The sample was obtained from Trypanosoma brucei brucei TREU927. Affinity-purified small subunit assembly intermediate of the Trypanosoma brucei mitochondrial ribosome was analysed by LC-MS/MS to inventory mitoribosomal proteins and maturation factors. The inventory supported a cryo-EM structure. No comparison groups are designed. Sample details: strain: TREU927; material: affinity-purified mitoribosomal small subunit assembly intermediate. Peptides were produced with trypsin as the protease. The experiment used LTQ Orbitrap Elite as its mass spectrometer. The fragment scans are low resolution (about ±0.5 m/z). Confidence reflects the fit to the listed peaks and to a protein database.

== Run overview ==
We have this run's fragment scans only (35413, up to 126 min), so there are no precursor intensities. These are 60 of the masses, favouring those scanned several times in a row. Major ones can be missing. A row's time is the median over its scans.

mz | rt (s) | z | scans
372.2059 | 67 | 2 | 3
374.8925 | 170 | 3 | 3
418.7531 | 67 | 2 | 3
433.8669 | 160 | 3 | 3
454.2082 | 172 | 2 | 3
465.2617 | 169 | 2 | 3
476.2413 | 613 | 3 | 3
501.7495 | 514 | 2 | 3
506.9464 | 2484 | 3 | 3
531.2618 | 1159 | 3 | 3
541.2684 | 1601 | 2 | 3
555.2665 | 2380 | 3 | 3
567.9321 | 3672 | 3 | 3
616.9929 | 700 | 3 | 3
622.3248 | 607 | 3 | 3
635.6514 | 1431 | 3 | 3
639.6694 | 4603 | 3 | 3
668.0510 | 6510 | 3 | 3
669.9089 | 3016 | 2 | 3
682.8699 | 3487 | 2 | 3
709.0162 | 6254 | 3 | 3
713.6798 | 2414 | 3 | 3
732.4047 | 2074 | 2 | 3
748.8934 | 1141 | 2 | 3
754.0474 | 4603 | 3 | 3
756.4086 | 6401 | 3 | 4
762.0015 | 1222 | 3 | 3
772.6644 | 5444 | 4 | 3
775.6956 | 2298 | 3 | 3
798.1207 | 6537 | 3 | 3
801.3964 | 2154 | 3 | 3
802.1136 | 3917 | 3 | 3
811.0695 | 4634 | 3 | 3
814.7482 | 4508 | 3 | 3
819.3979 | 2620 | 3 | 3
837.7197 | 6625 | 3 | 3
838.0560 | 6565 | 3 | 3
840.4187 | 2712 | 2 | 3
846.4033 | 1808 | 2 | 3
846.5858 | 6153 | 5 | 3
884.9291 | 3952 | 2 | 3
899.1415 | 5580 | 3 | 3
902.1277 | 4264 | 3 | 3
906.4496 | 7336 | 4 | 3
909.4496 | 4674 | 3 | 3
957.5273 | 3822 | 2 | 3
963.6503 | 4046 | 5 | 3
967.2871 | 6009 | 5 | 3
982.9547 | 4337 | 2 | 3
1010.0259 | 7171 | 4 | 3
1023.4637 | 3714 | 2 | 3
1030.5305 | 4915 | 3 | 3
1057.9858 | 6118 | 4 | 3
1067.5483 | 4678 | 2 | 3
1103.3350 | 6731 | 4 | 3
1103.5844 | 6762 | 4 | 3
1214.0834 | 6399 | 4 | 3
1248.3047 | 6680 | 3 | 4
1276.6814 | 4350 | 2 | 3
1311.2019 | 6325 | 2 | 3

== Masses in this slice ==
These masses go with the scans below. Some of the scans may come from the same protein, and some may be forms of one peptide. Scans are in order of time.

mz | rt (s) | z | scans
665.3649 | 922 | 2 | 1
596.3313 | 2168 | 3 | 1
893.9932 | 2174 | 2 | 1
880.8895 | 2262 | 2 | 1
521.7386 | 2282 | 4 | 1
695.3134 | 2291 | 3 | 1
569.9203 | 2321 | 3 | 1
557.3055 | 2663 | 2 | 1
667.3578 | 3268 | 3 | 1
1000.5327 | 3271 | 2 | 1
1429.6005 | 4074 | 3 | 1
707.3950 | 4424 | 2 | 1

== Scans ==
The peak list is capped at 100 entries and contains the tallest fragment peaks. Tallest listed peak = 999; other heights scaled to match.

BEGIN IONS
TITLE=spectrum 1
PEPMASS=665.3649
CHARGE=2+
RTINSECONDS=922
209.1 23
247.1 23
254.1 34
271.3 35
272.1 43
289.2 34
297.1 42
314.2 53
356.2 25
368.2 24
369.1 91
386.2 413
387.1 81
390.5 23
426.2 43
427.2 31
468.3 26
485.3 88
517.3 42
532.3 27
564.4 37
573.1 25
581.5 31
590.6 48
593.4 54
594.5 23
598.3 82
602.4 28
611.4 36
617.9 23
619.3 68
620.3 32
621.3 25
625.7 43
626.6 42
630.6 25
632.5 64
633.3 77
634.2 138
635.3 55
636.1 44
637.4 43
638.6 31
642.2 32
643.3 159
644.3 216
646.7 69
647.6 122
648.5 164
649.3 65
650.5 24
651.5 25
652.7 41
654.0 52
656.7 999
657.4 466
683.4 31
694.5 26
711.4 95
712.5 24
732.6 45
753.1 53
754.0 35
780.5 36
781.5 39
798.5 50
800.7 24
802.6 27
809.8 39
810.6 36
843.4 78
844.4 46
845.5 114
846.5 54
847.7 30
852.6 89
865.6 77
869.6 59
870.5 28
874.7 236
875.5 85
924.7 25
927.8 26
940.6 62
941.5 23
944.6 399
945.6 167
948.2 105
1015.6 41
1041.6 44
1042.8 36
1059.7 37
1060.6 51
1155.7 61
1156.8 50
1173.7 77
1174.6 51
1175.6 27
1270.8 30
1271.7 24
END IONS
Putative peptide: RNDVLLSAATNR (very strong)
Interpreted peaks: 656.7 -> parent-H2O(2+) | 386.2 -> b3 | 944.6 -> y9 | 945.6 -> y9 13C | 845.5 -> y8 | 711.4 -> b6 | 369.1 -> b3-NH3 | 485.3 -> b4 | 598.3 -> b5 | 387.1 -> b3 13C | 1173.7 -> y11 | 619.3 -> y6 | 940.6 -> b9 | 869.6 -> b8 | 846.5 -> y8 13C | 1174.6 -> y11 13C | 798.5 -> b7 | 272.1 -> y2-NH3 | 781.5 -> b7-NH3 | 1059.7 -> y10 | 780.5 -> b7-H2O | 289.2 -> y2 | 254.1 -> b2-NH3 | 620.3 -> y6 13C | 870.5 -> b8 13C | 532.3 -> y5 | 694.5 -> b6-NH3 | 468.3 -> b4-NH3 | 712.5 -> b6 13C | 368.2 -> b3-H2O | 941.5 -> b9 13C

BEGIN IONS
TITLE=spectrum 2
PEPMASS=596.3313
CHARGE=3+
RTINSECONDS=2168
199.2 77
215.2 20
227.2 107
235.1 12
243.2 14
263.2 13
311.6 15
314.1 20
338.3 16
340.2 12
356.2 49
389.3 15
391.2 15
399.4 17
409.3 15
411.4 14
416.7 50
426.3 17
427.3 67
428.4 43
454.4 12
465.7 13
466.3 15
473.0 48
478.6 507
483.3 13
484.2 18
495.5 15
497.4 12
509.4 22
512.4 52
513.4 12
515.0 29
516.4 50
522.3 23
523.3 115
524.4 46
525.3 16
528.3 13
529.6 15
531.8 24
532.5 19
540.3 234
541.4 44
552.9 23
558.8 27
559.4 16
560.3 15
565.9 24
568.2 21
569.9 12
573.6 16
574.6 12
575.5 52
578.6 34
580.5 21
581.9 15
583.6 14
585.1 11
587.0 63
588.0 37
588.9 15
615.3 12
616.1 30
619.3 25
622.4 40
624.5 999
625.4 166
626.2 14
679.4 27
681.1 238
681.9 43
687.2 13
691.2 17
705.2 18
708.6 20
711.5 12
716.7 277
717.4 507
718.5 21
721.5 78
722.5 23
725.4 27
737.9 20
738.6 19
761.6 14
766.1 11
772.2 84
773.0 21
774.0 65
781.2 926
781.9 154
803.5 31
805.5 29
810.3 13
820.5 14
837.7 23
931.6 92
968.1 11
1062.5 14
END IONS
Putative peptide: LLEALPDNTVVVPGHGR (very strong)
Interpreted peaks: 624.5 -> y12(2+) | 781.2 -> y15(2+) | 716.7 -> y14(2+) | 681.1 -> y13(2+) | 540.3 -> b5 | 523.3 -> y5 | 227.2 -> b2 | 772.2 -> y15-H2O(2+) | 721.5 -> y7 | 199.2 -> a2 | 427.3 -> b4 | 356.2 -> b3 | 524.4 -> y5 13C | 541.4 -> b5 13C | 622.4 -> y6 | 522.3 -> b5-H2O | 722.5 -> y7 13C | 837.7 -> y16(2+)

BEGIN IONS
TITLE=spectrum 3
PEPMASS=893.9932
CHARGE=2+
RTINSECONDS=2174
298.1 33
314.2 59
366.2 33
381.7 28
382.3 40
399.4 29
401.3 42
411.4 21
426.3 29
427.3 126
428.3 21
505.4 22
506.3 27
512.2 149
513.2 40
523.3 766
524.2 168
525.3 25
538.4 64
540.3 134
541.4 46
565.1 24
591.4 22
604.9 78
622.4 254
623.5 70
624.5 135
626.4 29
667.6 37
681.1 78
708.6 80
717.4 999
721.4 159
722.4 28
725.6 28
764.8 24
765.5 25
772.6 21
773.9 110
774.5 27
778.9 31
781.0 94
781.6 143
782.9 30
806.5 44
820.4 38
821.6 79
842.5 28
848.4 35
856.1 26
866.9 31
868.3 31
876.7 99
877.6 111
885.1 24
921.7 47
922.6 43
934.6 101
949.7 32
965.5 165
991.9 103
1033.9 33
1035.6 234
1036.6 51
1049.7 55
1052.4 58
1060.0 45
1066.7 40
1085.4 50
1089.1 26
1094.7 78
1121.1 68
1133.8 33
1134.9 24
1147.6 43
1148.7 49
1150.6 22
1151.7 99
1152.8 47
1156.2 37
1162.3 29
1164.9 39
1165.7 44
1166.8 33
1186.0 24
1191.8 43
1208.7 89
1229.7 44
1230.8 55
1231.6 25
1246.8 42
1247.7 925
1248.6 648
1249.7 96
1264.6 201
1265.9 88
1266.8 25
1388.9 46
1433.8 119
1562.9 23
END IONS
The same neutral mass as scan 2, at another charge and at about the same time. Recurring here: that scan's b4, b5, y5, y6, y7, y12(2+) and y15(2+).
Putative peptide: LLEALPDNTVVVPGHGR (very strong)
Interpreted peaks: 1247.7 -> y12 | 523.3 -> y5 | 1248.6 -> y12 13C | 622.4 -> y6 | 1035.6 -> y10 | 1264.6 -> b12 | 524.2 -> y5 13C | 721.4 -> y7 | 512.2 -> a5 | 624.5 -> y12(2+) | 540.3 -> b5 | 427.3 -> b4 | 781.0 -> y15(2+) | 623.5 -> y6 13C | 1036.6 -> y10 13C | 541.4 -> b5 13C | 1229.7 -> y12-H2O | 1165.7 -> b11 | 1147.6 -> b11-H2O | 820.4 -> y8 | 848.4 -> b8-H2O | 1166.8 -> b11 13C | 426.3 -> y4 | 722.4 -> y7 13C | 506.3 -> y5-NH3 | 1150.6 -> y11 | 428.3 -> b4 13C

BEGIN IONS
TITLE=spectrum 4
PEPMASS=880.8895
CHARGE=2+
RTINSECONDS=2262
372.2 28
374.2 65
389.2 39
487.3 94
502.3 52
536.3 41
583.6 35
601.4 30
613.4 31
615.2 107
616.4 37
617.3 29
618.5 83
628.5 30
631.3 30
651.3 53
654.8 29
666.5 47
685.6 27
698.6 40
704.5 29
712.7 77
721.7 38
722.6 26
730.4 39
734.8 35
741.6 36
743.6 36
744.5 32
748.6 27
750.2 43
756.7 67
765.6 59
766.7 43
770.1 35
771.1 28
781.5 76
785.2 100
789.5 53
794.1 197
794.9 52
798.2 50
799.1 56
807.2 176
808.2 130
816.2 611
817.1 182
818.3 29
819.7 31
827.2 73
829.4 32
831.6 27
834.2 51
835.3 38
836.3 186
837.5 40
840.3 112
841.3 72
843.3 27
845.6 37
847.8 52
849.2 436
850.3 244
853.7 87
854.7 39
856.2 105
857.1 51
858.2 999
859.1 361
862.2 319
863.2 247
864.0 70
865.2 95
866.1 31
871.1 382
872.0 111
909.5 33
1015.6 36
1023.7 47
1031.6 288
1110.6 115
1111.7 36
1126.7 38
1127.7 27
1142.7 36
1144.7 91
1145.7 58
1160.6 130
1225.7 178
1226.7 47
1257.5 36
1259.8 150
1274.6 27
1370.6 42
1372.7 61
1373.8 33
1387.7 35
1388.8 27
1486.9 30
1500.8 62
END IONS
Putative peptide: C[Carbamidomethyl]NNFDSNQYMLINK (strong)
Interpreted peaks: 1225.7 -> y10 | 1110.6 -> y9 | 487.3 -> y4 | 618.5 -> y5 | 781.5 -> y6 | 374.2 -> y3 | 1500.8 -> b12 | 1372.7 -> y11 | 651.3 -> b5 | 1226.7 -> y10 13C | 1023.7 -> y8 | 1370.6 -> b11-NH3 | 536.3 -> b4 | 389.2 -> b3 | 1111.7 -> y9 13C | 1257.5 -> b10-NH3 | 1387.7 -> b11 | 1373.8 -> y11 13C | 909.5 -> y7 | 601.4 -> y5-NH3 | 372.2 -> b3-NH3 | 1274.6 -> b10 | 1388.8 -> b11 13C

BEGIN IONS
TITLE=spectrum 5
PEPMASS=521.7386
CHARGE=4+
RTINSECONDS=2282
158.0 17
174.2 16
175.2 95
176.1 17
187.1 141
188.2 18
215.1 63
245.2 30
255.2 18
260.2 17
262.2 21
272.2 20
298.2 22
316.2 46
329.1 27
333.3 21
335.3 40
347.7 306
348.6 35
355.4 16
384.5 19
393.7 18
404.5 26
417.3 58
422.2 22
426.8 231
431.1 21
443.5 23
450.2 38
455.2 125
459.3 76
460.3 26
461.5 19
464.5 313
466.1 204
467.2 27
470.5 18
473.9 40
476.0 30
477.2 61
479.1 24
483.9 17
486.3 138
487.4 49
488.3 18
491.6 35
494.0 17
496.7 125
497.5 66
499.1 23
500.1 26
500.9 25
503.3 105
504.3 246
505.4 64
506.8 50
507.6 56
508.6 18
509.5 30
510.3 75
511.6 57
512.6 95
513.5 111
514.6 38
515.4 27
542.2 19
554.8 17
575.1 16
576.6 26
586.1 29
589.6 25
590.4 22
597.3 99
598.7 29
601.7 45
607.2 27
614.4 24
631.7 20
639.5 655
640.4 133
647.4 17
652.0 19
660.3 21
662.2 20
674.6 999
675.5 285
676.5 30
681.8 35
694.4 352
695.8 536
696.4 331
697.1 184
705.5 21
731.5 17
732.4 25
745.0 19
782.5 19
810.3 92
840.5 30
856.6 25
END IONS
Putative peptide: YGRFEEMHQVLPMMC[Carbamidomethyl]R (very strong)
Interpreted peaks: 639.5 -> b10(2+) | 695.8 -> b11(2+) | 694.4 -> y5 | 464.5 -> b11(3+) | 347.7 -> y5(2+) | 426.8 -> b10(3+) | 466.1 -> y3 | 496.7 -> b12(3+) | 597.3 -> y4 | 175.2 -> y1 | 810.3 -> b13(2+) | 335.3 -> y2 | 467.2 -> y3 13C

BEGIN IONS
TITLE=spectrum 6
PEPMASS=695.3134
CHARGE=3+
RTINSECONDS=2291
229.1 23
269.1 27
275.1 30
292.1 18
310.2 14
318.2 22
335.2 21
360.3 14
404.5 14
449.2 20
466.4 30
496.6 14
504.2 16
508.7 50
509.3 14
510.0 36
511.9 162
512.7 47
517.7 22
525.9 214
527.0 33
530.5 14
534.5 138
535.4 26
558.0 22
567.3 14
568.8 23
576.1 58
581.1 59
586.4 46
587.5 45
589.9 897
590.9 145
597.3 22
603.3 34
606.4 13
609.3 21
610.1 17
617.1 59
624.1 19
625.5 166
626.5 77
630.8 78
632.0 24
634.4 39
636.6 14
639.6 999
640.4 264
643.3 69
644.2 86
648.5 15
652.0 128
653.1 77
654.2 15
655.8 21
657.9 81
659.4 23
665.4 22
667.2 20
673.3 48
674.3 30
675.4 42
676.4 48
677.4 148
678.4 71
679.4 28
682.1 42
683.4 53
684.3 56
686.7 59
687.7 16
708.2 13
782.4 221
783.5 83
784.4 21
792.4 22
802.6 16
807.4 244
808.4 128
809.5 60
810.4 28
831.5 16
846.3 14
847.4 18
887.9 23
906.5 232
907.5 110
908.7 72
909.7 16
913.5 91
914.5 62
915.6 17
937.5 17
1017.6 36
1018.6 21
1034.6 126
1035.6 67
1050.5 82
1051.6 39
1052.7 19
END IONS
The same neutral mass as scan 5, at another charge and at about the same time. The peaks in common include scan 5's b10(2+), y2, y3 and y4.
Putative peptide: YGRFEEMHQVLPMMC[Carbamidomethyl]R (very strong)
Interpreted peaks: 639.6 -> b10(2+) | 589.9 -> b9(2+) | 807.4 -> y6 | 906.5 -> y7 | 782.4 -> b6 | 525.9 -> b8(2+) | 625.5 -> a5 | 677.4 -> y5-NH3 | 652.0 -> y10(2+) | 808.4 -> y6 13C | 1034.6 -> y8 | 907.5 -> y7 13C | 913.5 -> b7 | 783.5 -> b6 13C | 1050.5 -> b8 | 678.4 -> y5-NH3 13C | 1035.6 -> y8 13C | 914.5 -> b7 13C | 676.4 -> y5-H2O | 586.4 -> y9(2+) | 1051.6 -> b8 13C | 466.4 -> y3 | 597.3 -> y4 | 335.2 -> y2

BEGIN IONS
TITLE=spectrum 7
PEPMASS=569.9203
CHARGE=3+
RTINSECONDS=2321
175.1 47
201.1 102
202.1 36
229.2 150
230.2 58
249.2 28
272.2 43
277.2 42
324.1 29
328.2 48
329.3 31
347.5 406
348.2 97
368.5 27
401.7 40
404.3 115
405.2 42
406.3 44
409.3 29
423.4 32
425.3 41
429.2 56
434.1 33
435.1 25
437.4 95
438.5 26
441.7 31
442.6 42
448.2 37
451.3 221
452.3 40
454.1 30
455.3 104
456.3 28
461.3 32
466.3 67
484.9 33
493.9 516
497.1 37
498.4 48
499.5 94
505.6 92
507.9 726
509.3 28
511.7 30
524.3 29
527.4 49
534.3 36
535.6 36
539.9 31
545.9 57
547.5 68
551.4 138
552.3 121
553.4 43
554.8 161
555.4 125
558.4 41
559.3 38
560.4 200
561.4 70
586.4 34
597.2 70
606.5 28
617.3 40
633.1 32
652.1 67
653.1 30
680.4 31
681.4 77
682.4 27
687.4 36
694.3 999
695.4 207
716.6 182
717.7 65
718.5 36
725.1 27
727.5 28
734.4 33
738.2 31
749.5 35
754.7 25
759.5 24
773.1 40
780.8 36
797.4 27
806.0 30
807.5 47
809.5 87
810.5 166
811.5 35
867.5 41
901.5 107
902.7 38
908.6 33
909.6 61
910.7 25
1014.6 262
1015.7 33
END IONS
Relative to scan 6, the neutral mass is about 376.18 Da lighter. Shared peaks include that scan's y3, y4 and y6. Shifted by that mass, divided by the ion's charge: scan 6's b6 to 406.3 (b3 here), b10(2+) to 451.3 (b7(2+) here).
Putative peptide: FEEMHQVLPMMC[Carbamidomethyl]R (very strong)
Interpreted peaks: 694.3 -> y5 | 507.9 -> b8(2+) | 347.5 -> y5(2+) | 1014.6 -> b8 | 451.3 -> b7(2+) | 695.4 -> y5 13C | 716.6 -> y11(2+) | 404.3 -> y6(2+) | 901.5 -> b7 | 597.2 -> y4 | 466.3 -> y3 | 175.1 -> y1 | 807.5 -> y6 | 406.3 -> b3 | 277.2 -> b2 | 902.7 -> b7 13C | 1015.7 -> b8 13C

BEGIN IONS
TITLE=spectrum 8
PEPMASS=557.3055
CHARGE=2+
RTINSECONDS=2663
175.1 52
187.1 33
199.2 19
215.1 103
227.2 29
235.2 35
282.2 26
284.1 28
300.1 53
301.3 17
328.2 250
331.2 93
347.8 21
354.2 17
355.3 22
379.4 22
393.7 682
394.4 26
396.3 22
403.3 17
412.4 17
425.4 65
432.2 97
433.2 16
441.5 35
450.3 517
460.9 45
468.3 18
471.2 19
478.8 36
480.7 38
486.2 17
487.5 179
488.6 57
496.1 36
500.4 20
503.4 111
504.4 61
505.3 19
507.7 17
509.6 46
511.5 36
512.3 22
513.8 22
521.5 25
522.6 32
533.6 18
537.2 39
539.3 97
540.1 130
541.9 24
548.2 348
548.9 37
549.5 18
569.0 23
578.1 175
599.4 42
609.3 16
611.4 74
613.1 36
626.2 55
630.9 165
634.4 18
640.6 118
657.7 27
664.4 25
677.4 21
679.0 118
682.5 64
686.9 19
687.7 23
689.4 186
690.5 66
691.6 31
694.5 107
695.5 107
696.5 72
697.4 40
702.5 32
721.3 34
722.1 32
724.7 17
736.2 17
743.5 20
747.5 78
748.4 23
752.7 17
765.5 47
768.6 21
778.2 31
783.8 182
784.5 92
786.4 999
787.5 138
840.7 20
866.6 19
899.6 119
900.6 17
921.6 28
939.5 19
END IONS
Putative peptide: VDLPWATGVR (very strong)
Interpreted peaks: 786.4 -> y7 | 393.7 -> y7(2+) | 450.3 -> y8(2+) | 548.2 -> parent-H2O(2+) | 328.2 -> b3 | 689.4 -> y6 | 787.5 -> y7 13C | 899.6 -> y8 | 503.4 -> y5 | 215.1 -> b2 | 432.2 -> y4 | 331.2 -> y3 | 611.4 -> b5 | 690.5 -> y6 13C | 425.4 -> b4 | 682.5 -> b6 | 300.1 -> a3 | 175.1 -> y1 | 187.1 -> a2 | 921.6 -> b9-H2O | 664.4 -> b6-H2O | 900.6 -> y8 13C | 433.2 -> y4 13C

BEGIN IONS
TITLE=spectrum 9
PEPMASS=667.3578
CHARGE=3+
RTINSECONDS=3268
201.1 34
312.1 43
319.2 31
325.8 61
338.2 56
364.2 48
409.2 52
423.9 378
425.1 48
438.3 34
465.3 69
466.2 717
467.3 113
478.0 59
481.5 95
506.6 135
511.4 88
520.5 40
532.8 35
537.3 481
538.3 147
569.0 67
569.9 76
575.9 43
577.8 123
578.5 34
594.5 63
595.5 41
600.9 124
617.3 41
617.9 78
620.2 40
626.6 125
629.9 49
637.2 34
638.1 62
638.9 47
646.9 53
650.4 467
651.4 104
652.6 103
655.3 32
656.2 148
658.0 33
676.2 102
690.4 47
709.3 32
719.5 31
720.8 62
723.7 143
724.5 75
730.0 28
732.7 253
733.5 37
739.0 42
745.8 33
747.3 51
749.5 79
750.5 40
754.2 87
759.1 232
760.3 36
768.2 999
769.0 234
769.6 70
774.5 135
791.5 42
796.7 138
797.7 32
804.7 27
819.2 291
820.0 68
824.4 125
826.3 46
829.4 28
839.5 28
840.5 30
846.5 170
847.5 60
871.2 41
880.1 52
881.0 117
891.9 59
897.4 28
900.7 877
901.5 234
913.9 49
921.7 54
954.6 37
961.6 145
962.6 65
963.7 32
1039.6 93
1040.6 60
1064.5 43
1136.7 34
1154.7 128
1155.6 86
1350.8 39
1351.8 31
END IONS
Putative peptide: SLYTPQHLVDPVIAGFSR (very strong)
Interpreted peaks: 768.2 -> b14(2+) | 900.7 -> y16(2+) | 466.2 -> y4 | 537.3 -> y5 | 650.4 -> y6 | 423.9 -> y8(2+) | 819.2 -> y15(2+) | 732.7 -> b13(2+) | 759.1 -> b14-H2O(2+) | 846.5 -> y8 | 656.2 -> y12(2+) | 538.3 -> y5 13C | 961.6 -> y9 | 723.7 -> b13-H2O(2+) | 796.7 -> b15(2+) | 1154.7 -> b10 | 626.6 -> b11(2+) | 600.9 -> y16(3+) | 577.8 -> b10(2+) | 467.3 -> y4 13C | 651.4 -> y6 13C | 676.2 -> b12(2+) | 481.5 -> y9(2+) | 1039.6 -> b9 | 511.4 -> b9-H2O(2+) | 1155.6 -> b10 13C | 749.5 -> y7 | 465.3 -> b4 | 962.6 -> y9 13C | 847.5 -> y8 13C | 1040.6 -> b9 13C | 364.2 -> b3 | 690.4 -> b6 | 750.5 -> y7 13C | 1350.8 -> b12 | 201.1 -> b2 | 1351.8 -> b12 13C | 829.4 -> y8-NH3

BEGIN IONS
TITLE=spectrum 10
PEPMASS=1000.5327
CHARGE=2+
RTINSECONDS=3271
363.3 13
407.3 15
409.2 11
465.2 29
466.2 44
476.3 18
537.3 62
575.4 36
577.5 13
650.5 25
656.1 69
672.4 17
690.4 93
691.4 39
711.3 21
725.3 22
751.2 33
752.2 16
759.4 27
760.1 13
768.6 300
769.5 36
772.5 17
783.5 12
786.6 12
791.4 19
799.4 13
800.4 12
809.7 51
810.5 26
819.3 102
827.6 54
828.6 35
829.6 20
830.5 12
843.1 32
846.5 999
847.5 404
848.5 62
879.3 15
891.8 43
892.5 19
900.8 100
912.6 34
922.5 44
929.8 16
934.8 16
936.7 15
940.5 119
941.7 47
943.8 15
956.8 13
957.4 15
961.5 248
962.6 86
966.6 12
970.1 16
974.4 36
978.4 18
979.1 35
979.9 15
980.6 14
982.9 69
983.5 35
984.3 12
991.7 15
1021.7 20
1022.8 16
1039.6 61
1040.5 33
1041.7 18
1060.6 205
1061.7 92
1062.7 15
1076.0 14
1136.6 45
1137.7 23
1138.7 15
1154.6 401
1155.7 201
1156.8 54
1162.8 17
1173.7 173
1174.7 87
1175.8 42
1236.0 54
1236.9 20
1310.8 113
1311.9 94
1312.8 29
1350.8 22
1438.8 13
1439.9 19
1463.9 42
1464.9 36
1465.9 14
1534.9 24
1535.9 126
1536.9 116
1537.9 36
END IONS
The same neutral mass as scan 9, at another charge and at about the same time. The peaks in common include scan 9's y4, y5, y6, y8, y9, y12(2+), y15(2+) and y16(2+).
Putative peptide: SLYTPQHLVDPVIAGFSR (very strong)
Interpreted peaks: 846.5 -> y8 | 847.5 -> y8 13C | 1154.6 -> b10 | 768.6 -> y14(2+) | 961.5 -> y9 | 1060.6 -> y10 | 1173.7 -> y11 | 1535.9 -> y14 | 940.5 -> b8 | 1536.9 -> y14 13C | 1310.8 -> y12 | 819.3 -> y15(2+) | 900.8 -> y16(2+) | 1311.9 -> y12 13C | 690.4 -> b6 | 1061.7 -> y10 13C | 1174.7 -> y11 13C | 962.6 -> y9 13C | 656.1 -> y12(2+) | 537.3 -> y5 | 1039.6 -> b9 | 827.6 -> b7 | 941.7 -> b8 13C | 1136.6 -> b10-H2O | 922.5 -> b8-H2O | 466.2 -> y4 | 1463.9 -> b13 | 691.4 -> b6 13C | 1464.9 -> b13 13C | 912.6 -> a8 | 1040.5 -> b9 13C | 465.2 -> b4 | 650.5 -> y6 | 1534.9 -> b14 | 1350.8 -> b12

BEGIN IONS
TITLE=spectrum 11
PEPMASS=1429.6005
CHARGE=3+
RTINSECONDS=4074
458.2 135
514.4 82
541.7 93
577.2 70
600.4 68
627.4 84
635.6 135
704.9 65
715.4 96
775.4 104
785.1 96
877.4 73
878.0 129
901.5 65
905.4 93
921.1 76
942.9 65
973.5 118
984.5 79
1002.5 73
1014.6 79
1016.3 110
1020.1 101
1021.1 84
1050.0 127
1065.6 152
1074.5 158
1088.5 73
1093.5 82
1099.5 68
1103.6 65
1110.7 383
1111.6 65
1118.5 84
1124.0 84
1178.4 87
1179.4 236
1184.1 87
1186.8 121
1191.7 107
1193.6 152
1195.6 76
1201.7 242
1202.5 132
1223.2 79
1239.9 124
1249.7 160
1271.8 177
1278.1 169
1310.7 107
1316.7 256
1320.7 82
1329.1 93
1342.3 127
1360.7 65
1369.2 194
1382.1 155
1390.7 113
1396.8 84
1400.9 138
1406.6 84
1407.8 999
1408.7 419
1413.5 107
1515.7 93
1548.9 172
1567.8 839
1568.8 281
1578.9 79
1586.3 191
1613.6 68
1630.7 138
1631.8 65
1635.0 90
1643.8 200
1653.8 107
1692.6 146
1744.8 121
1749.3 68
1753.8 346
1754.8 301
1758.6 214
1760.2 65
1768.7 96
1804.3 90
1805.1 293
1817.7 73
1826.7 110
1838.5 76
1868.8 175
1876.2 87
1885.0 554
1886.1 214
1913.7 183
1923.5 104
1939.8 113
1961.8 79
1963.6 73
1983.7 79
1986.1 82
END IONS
Putative peptide: VQVDSQDNDNREDDN[Deamidated]GSDEIGVMWC[Carbamidomethyl]PAEEC[Carbamidomethyl]WVQNFK (weak) or VQVDSQDNDN[Deamidated]REDDNGSDEIGVMWC[Carbamidomethyl]PAEEC[Carbamidomethyl]WVQNFK (very weak)
Interpreted peaks under the best match: 1407.8 -> y11 | 1567.8 -> y12 | 1885.0 -> y14 | 1408.7 -> y11 13C | 1110.7 -> y8 | 1753.8 -> y13 | 1754.8 -> y13 13C | 1568.8 -> y12 13C | 1758.6 -> y29(2+) | 1886.1 -> y14 13C | 1643.8 -> y27(2+) | 1271.8 -> b11 or y21(2+) | 1400.9 -> b12 | 1630.7 -> b14 | 635.6 -> y5 | 1239.9 -> y9 | 1310.7 -> y10 | 1653.8 -> b29(2+) | 1923.5 -> y32(2+) | 1329.1 -> y22(2+) | 1515.7 -> b13 | 1635.0 -> y27-H2O(2+) | 984.5 -> b9-NH3 | 877.4 -> y13(2+) | 1749.3 -> y29-H2O(2+) | 942.9 -> y14(2+) | 1111.6 -> y8 13C | 1360.7 -> b24(2+) | 1631.8 -> b14 13C

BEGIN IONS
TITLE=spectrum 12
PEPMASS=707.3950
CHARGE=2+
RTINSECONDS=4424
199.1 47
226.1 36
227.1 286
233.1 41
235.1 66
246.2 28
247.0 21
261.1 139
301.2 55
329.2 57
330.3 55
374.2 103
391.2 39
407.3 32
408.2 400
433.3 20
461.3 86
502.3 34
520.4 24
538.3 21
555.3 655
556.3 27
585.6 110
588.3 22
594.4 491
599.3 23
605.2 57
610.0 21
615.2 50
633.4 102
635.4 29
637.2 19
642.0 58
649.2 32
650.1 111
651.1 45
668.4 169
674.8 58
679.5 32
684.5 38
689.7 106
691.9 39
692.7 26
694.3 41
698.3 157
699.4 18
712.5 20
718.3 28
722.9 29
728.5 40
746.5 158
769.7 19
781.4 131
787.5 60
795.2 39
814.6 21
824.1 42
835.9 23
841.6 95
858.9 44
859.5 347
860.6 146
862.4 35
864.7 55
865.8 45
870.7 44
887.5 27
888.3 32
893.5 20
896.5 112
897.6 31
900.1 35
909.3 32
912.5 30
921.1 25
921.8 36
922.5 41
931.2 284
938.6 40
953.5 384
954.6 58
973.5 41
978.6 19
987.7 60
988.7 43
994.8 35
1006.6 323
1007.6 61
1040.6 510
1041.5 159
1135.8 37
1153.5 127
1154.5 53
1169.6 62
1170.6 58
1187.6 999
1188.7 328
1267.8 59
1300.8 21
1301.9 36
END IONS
Putative peptide: ILFSGDLLFFNK (very strong)
Interpreted peaks: 1187.6 -> y10 | 555.3 -> y4 | 1040.6 -> y9 | 594.4 -> y10(2+) | 408.2 -> y3 | 953.5 -> y8 | 859.5 -> b8 | 1188.7 -> y10 13C | 1006.6 -> b9 | 227.1 -> b2 | 668.4 -> y5 | 1041.5 -> y9 13C | 746.5 -> b7 | 698.3 -> parent-H2O(2+) | 860.6 -> b8 13C | 261.1 -> y2 | 781.4 -> y6 | 1153.5 -> b10 | 896.5 -> y7 | 585.6 -> y10-H2O(2+) | 374.2 -> b3 | 633.4 -> b6 | 841.6 -> b8-H2O | 461.3 -> b4 | 1169.6 -> y10-H2O | 1007.6 -> b9 13C | 1267.8 -> b11 | 954.6 -> y8 13C | 1154.5 -> b10 13C | 199.1 -> a2 | 728.5 -> b7-H2O | 897.6 -> y7 13C | 556.3 -> y4 13C | 538.3 -> y4-NH3 | 433.3 -> a4 | 978.6 -> a9

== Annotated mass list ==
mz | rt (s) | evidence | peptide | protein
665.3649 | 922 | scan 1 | RNDVLLSAATNR | Tb08.26A17.700
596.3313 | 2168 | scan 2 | LLEALPDNTVVVPGHGR | Tb08.26A17.700
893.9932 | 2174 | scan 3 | LLEALPDNTVVVPGHGR | Tb08.26A17.700
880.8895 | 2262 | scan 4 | C[Carbamidomethyl]NNFDSNQYMLINK | Tb08.26A17.700
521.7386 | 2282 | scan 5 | YGRFEEMHQVLPMMC[Carbamidomethyl]R | Tb08.26A17.700
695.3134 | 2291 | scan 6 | YGRFEEMHQVLPMMC[Carbamidomethyl]R | Tb08.26A17.700
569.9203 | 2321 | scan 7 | FEEMHQVLPMMC[Carbamidomethyl]R | Tb08.26A17.700
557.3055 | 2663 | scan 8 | VDLPWATGVR | Tb08.26A17.700
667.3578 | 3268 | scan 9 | SLYTPQHLVDPVIAGFSR | Tb08.26A17.700
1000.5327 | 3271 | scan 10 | SLYTPQHLVDPVIAGFSR | Tb08.26A17.700
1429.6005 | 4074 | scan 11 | VQVDSQDNDNREDDN[Deamidated]GSDEIGVMWC[Carbamidomethyl]PAEEC[Carbamidomethyl]WVQNFK (uncertain) | Tb08.26A17.700, if the peptide is right
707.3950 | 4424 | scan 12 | ILFSGDLLFFNK | Tb08.26A17.700

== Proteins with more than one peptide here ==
- Scans 1, 2, 3, 4, 5, 6, 7, 8, 9, 10 and 12: 8 peptides of Metallo-beta-lactamase domain-containing protein (Tb08.26A17.700, Q57XC4). These scans cover residues 68-81, 182-215, 223-234, 269-280, 284-293 and 300-316 of its 353 residues. Scan 11 may belong here too.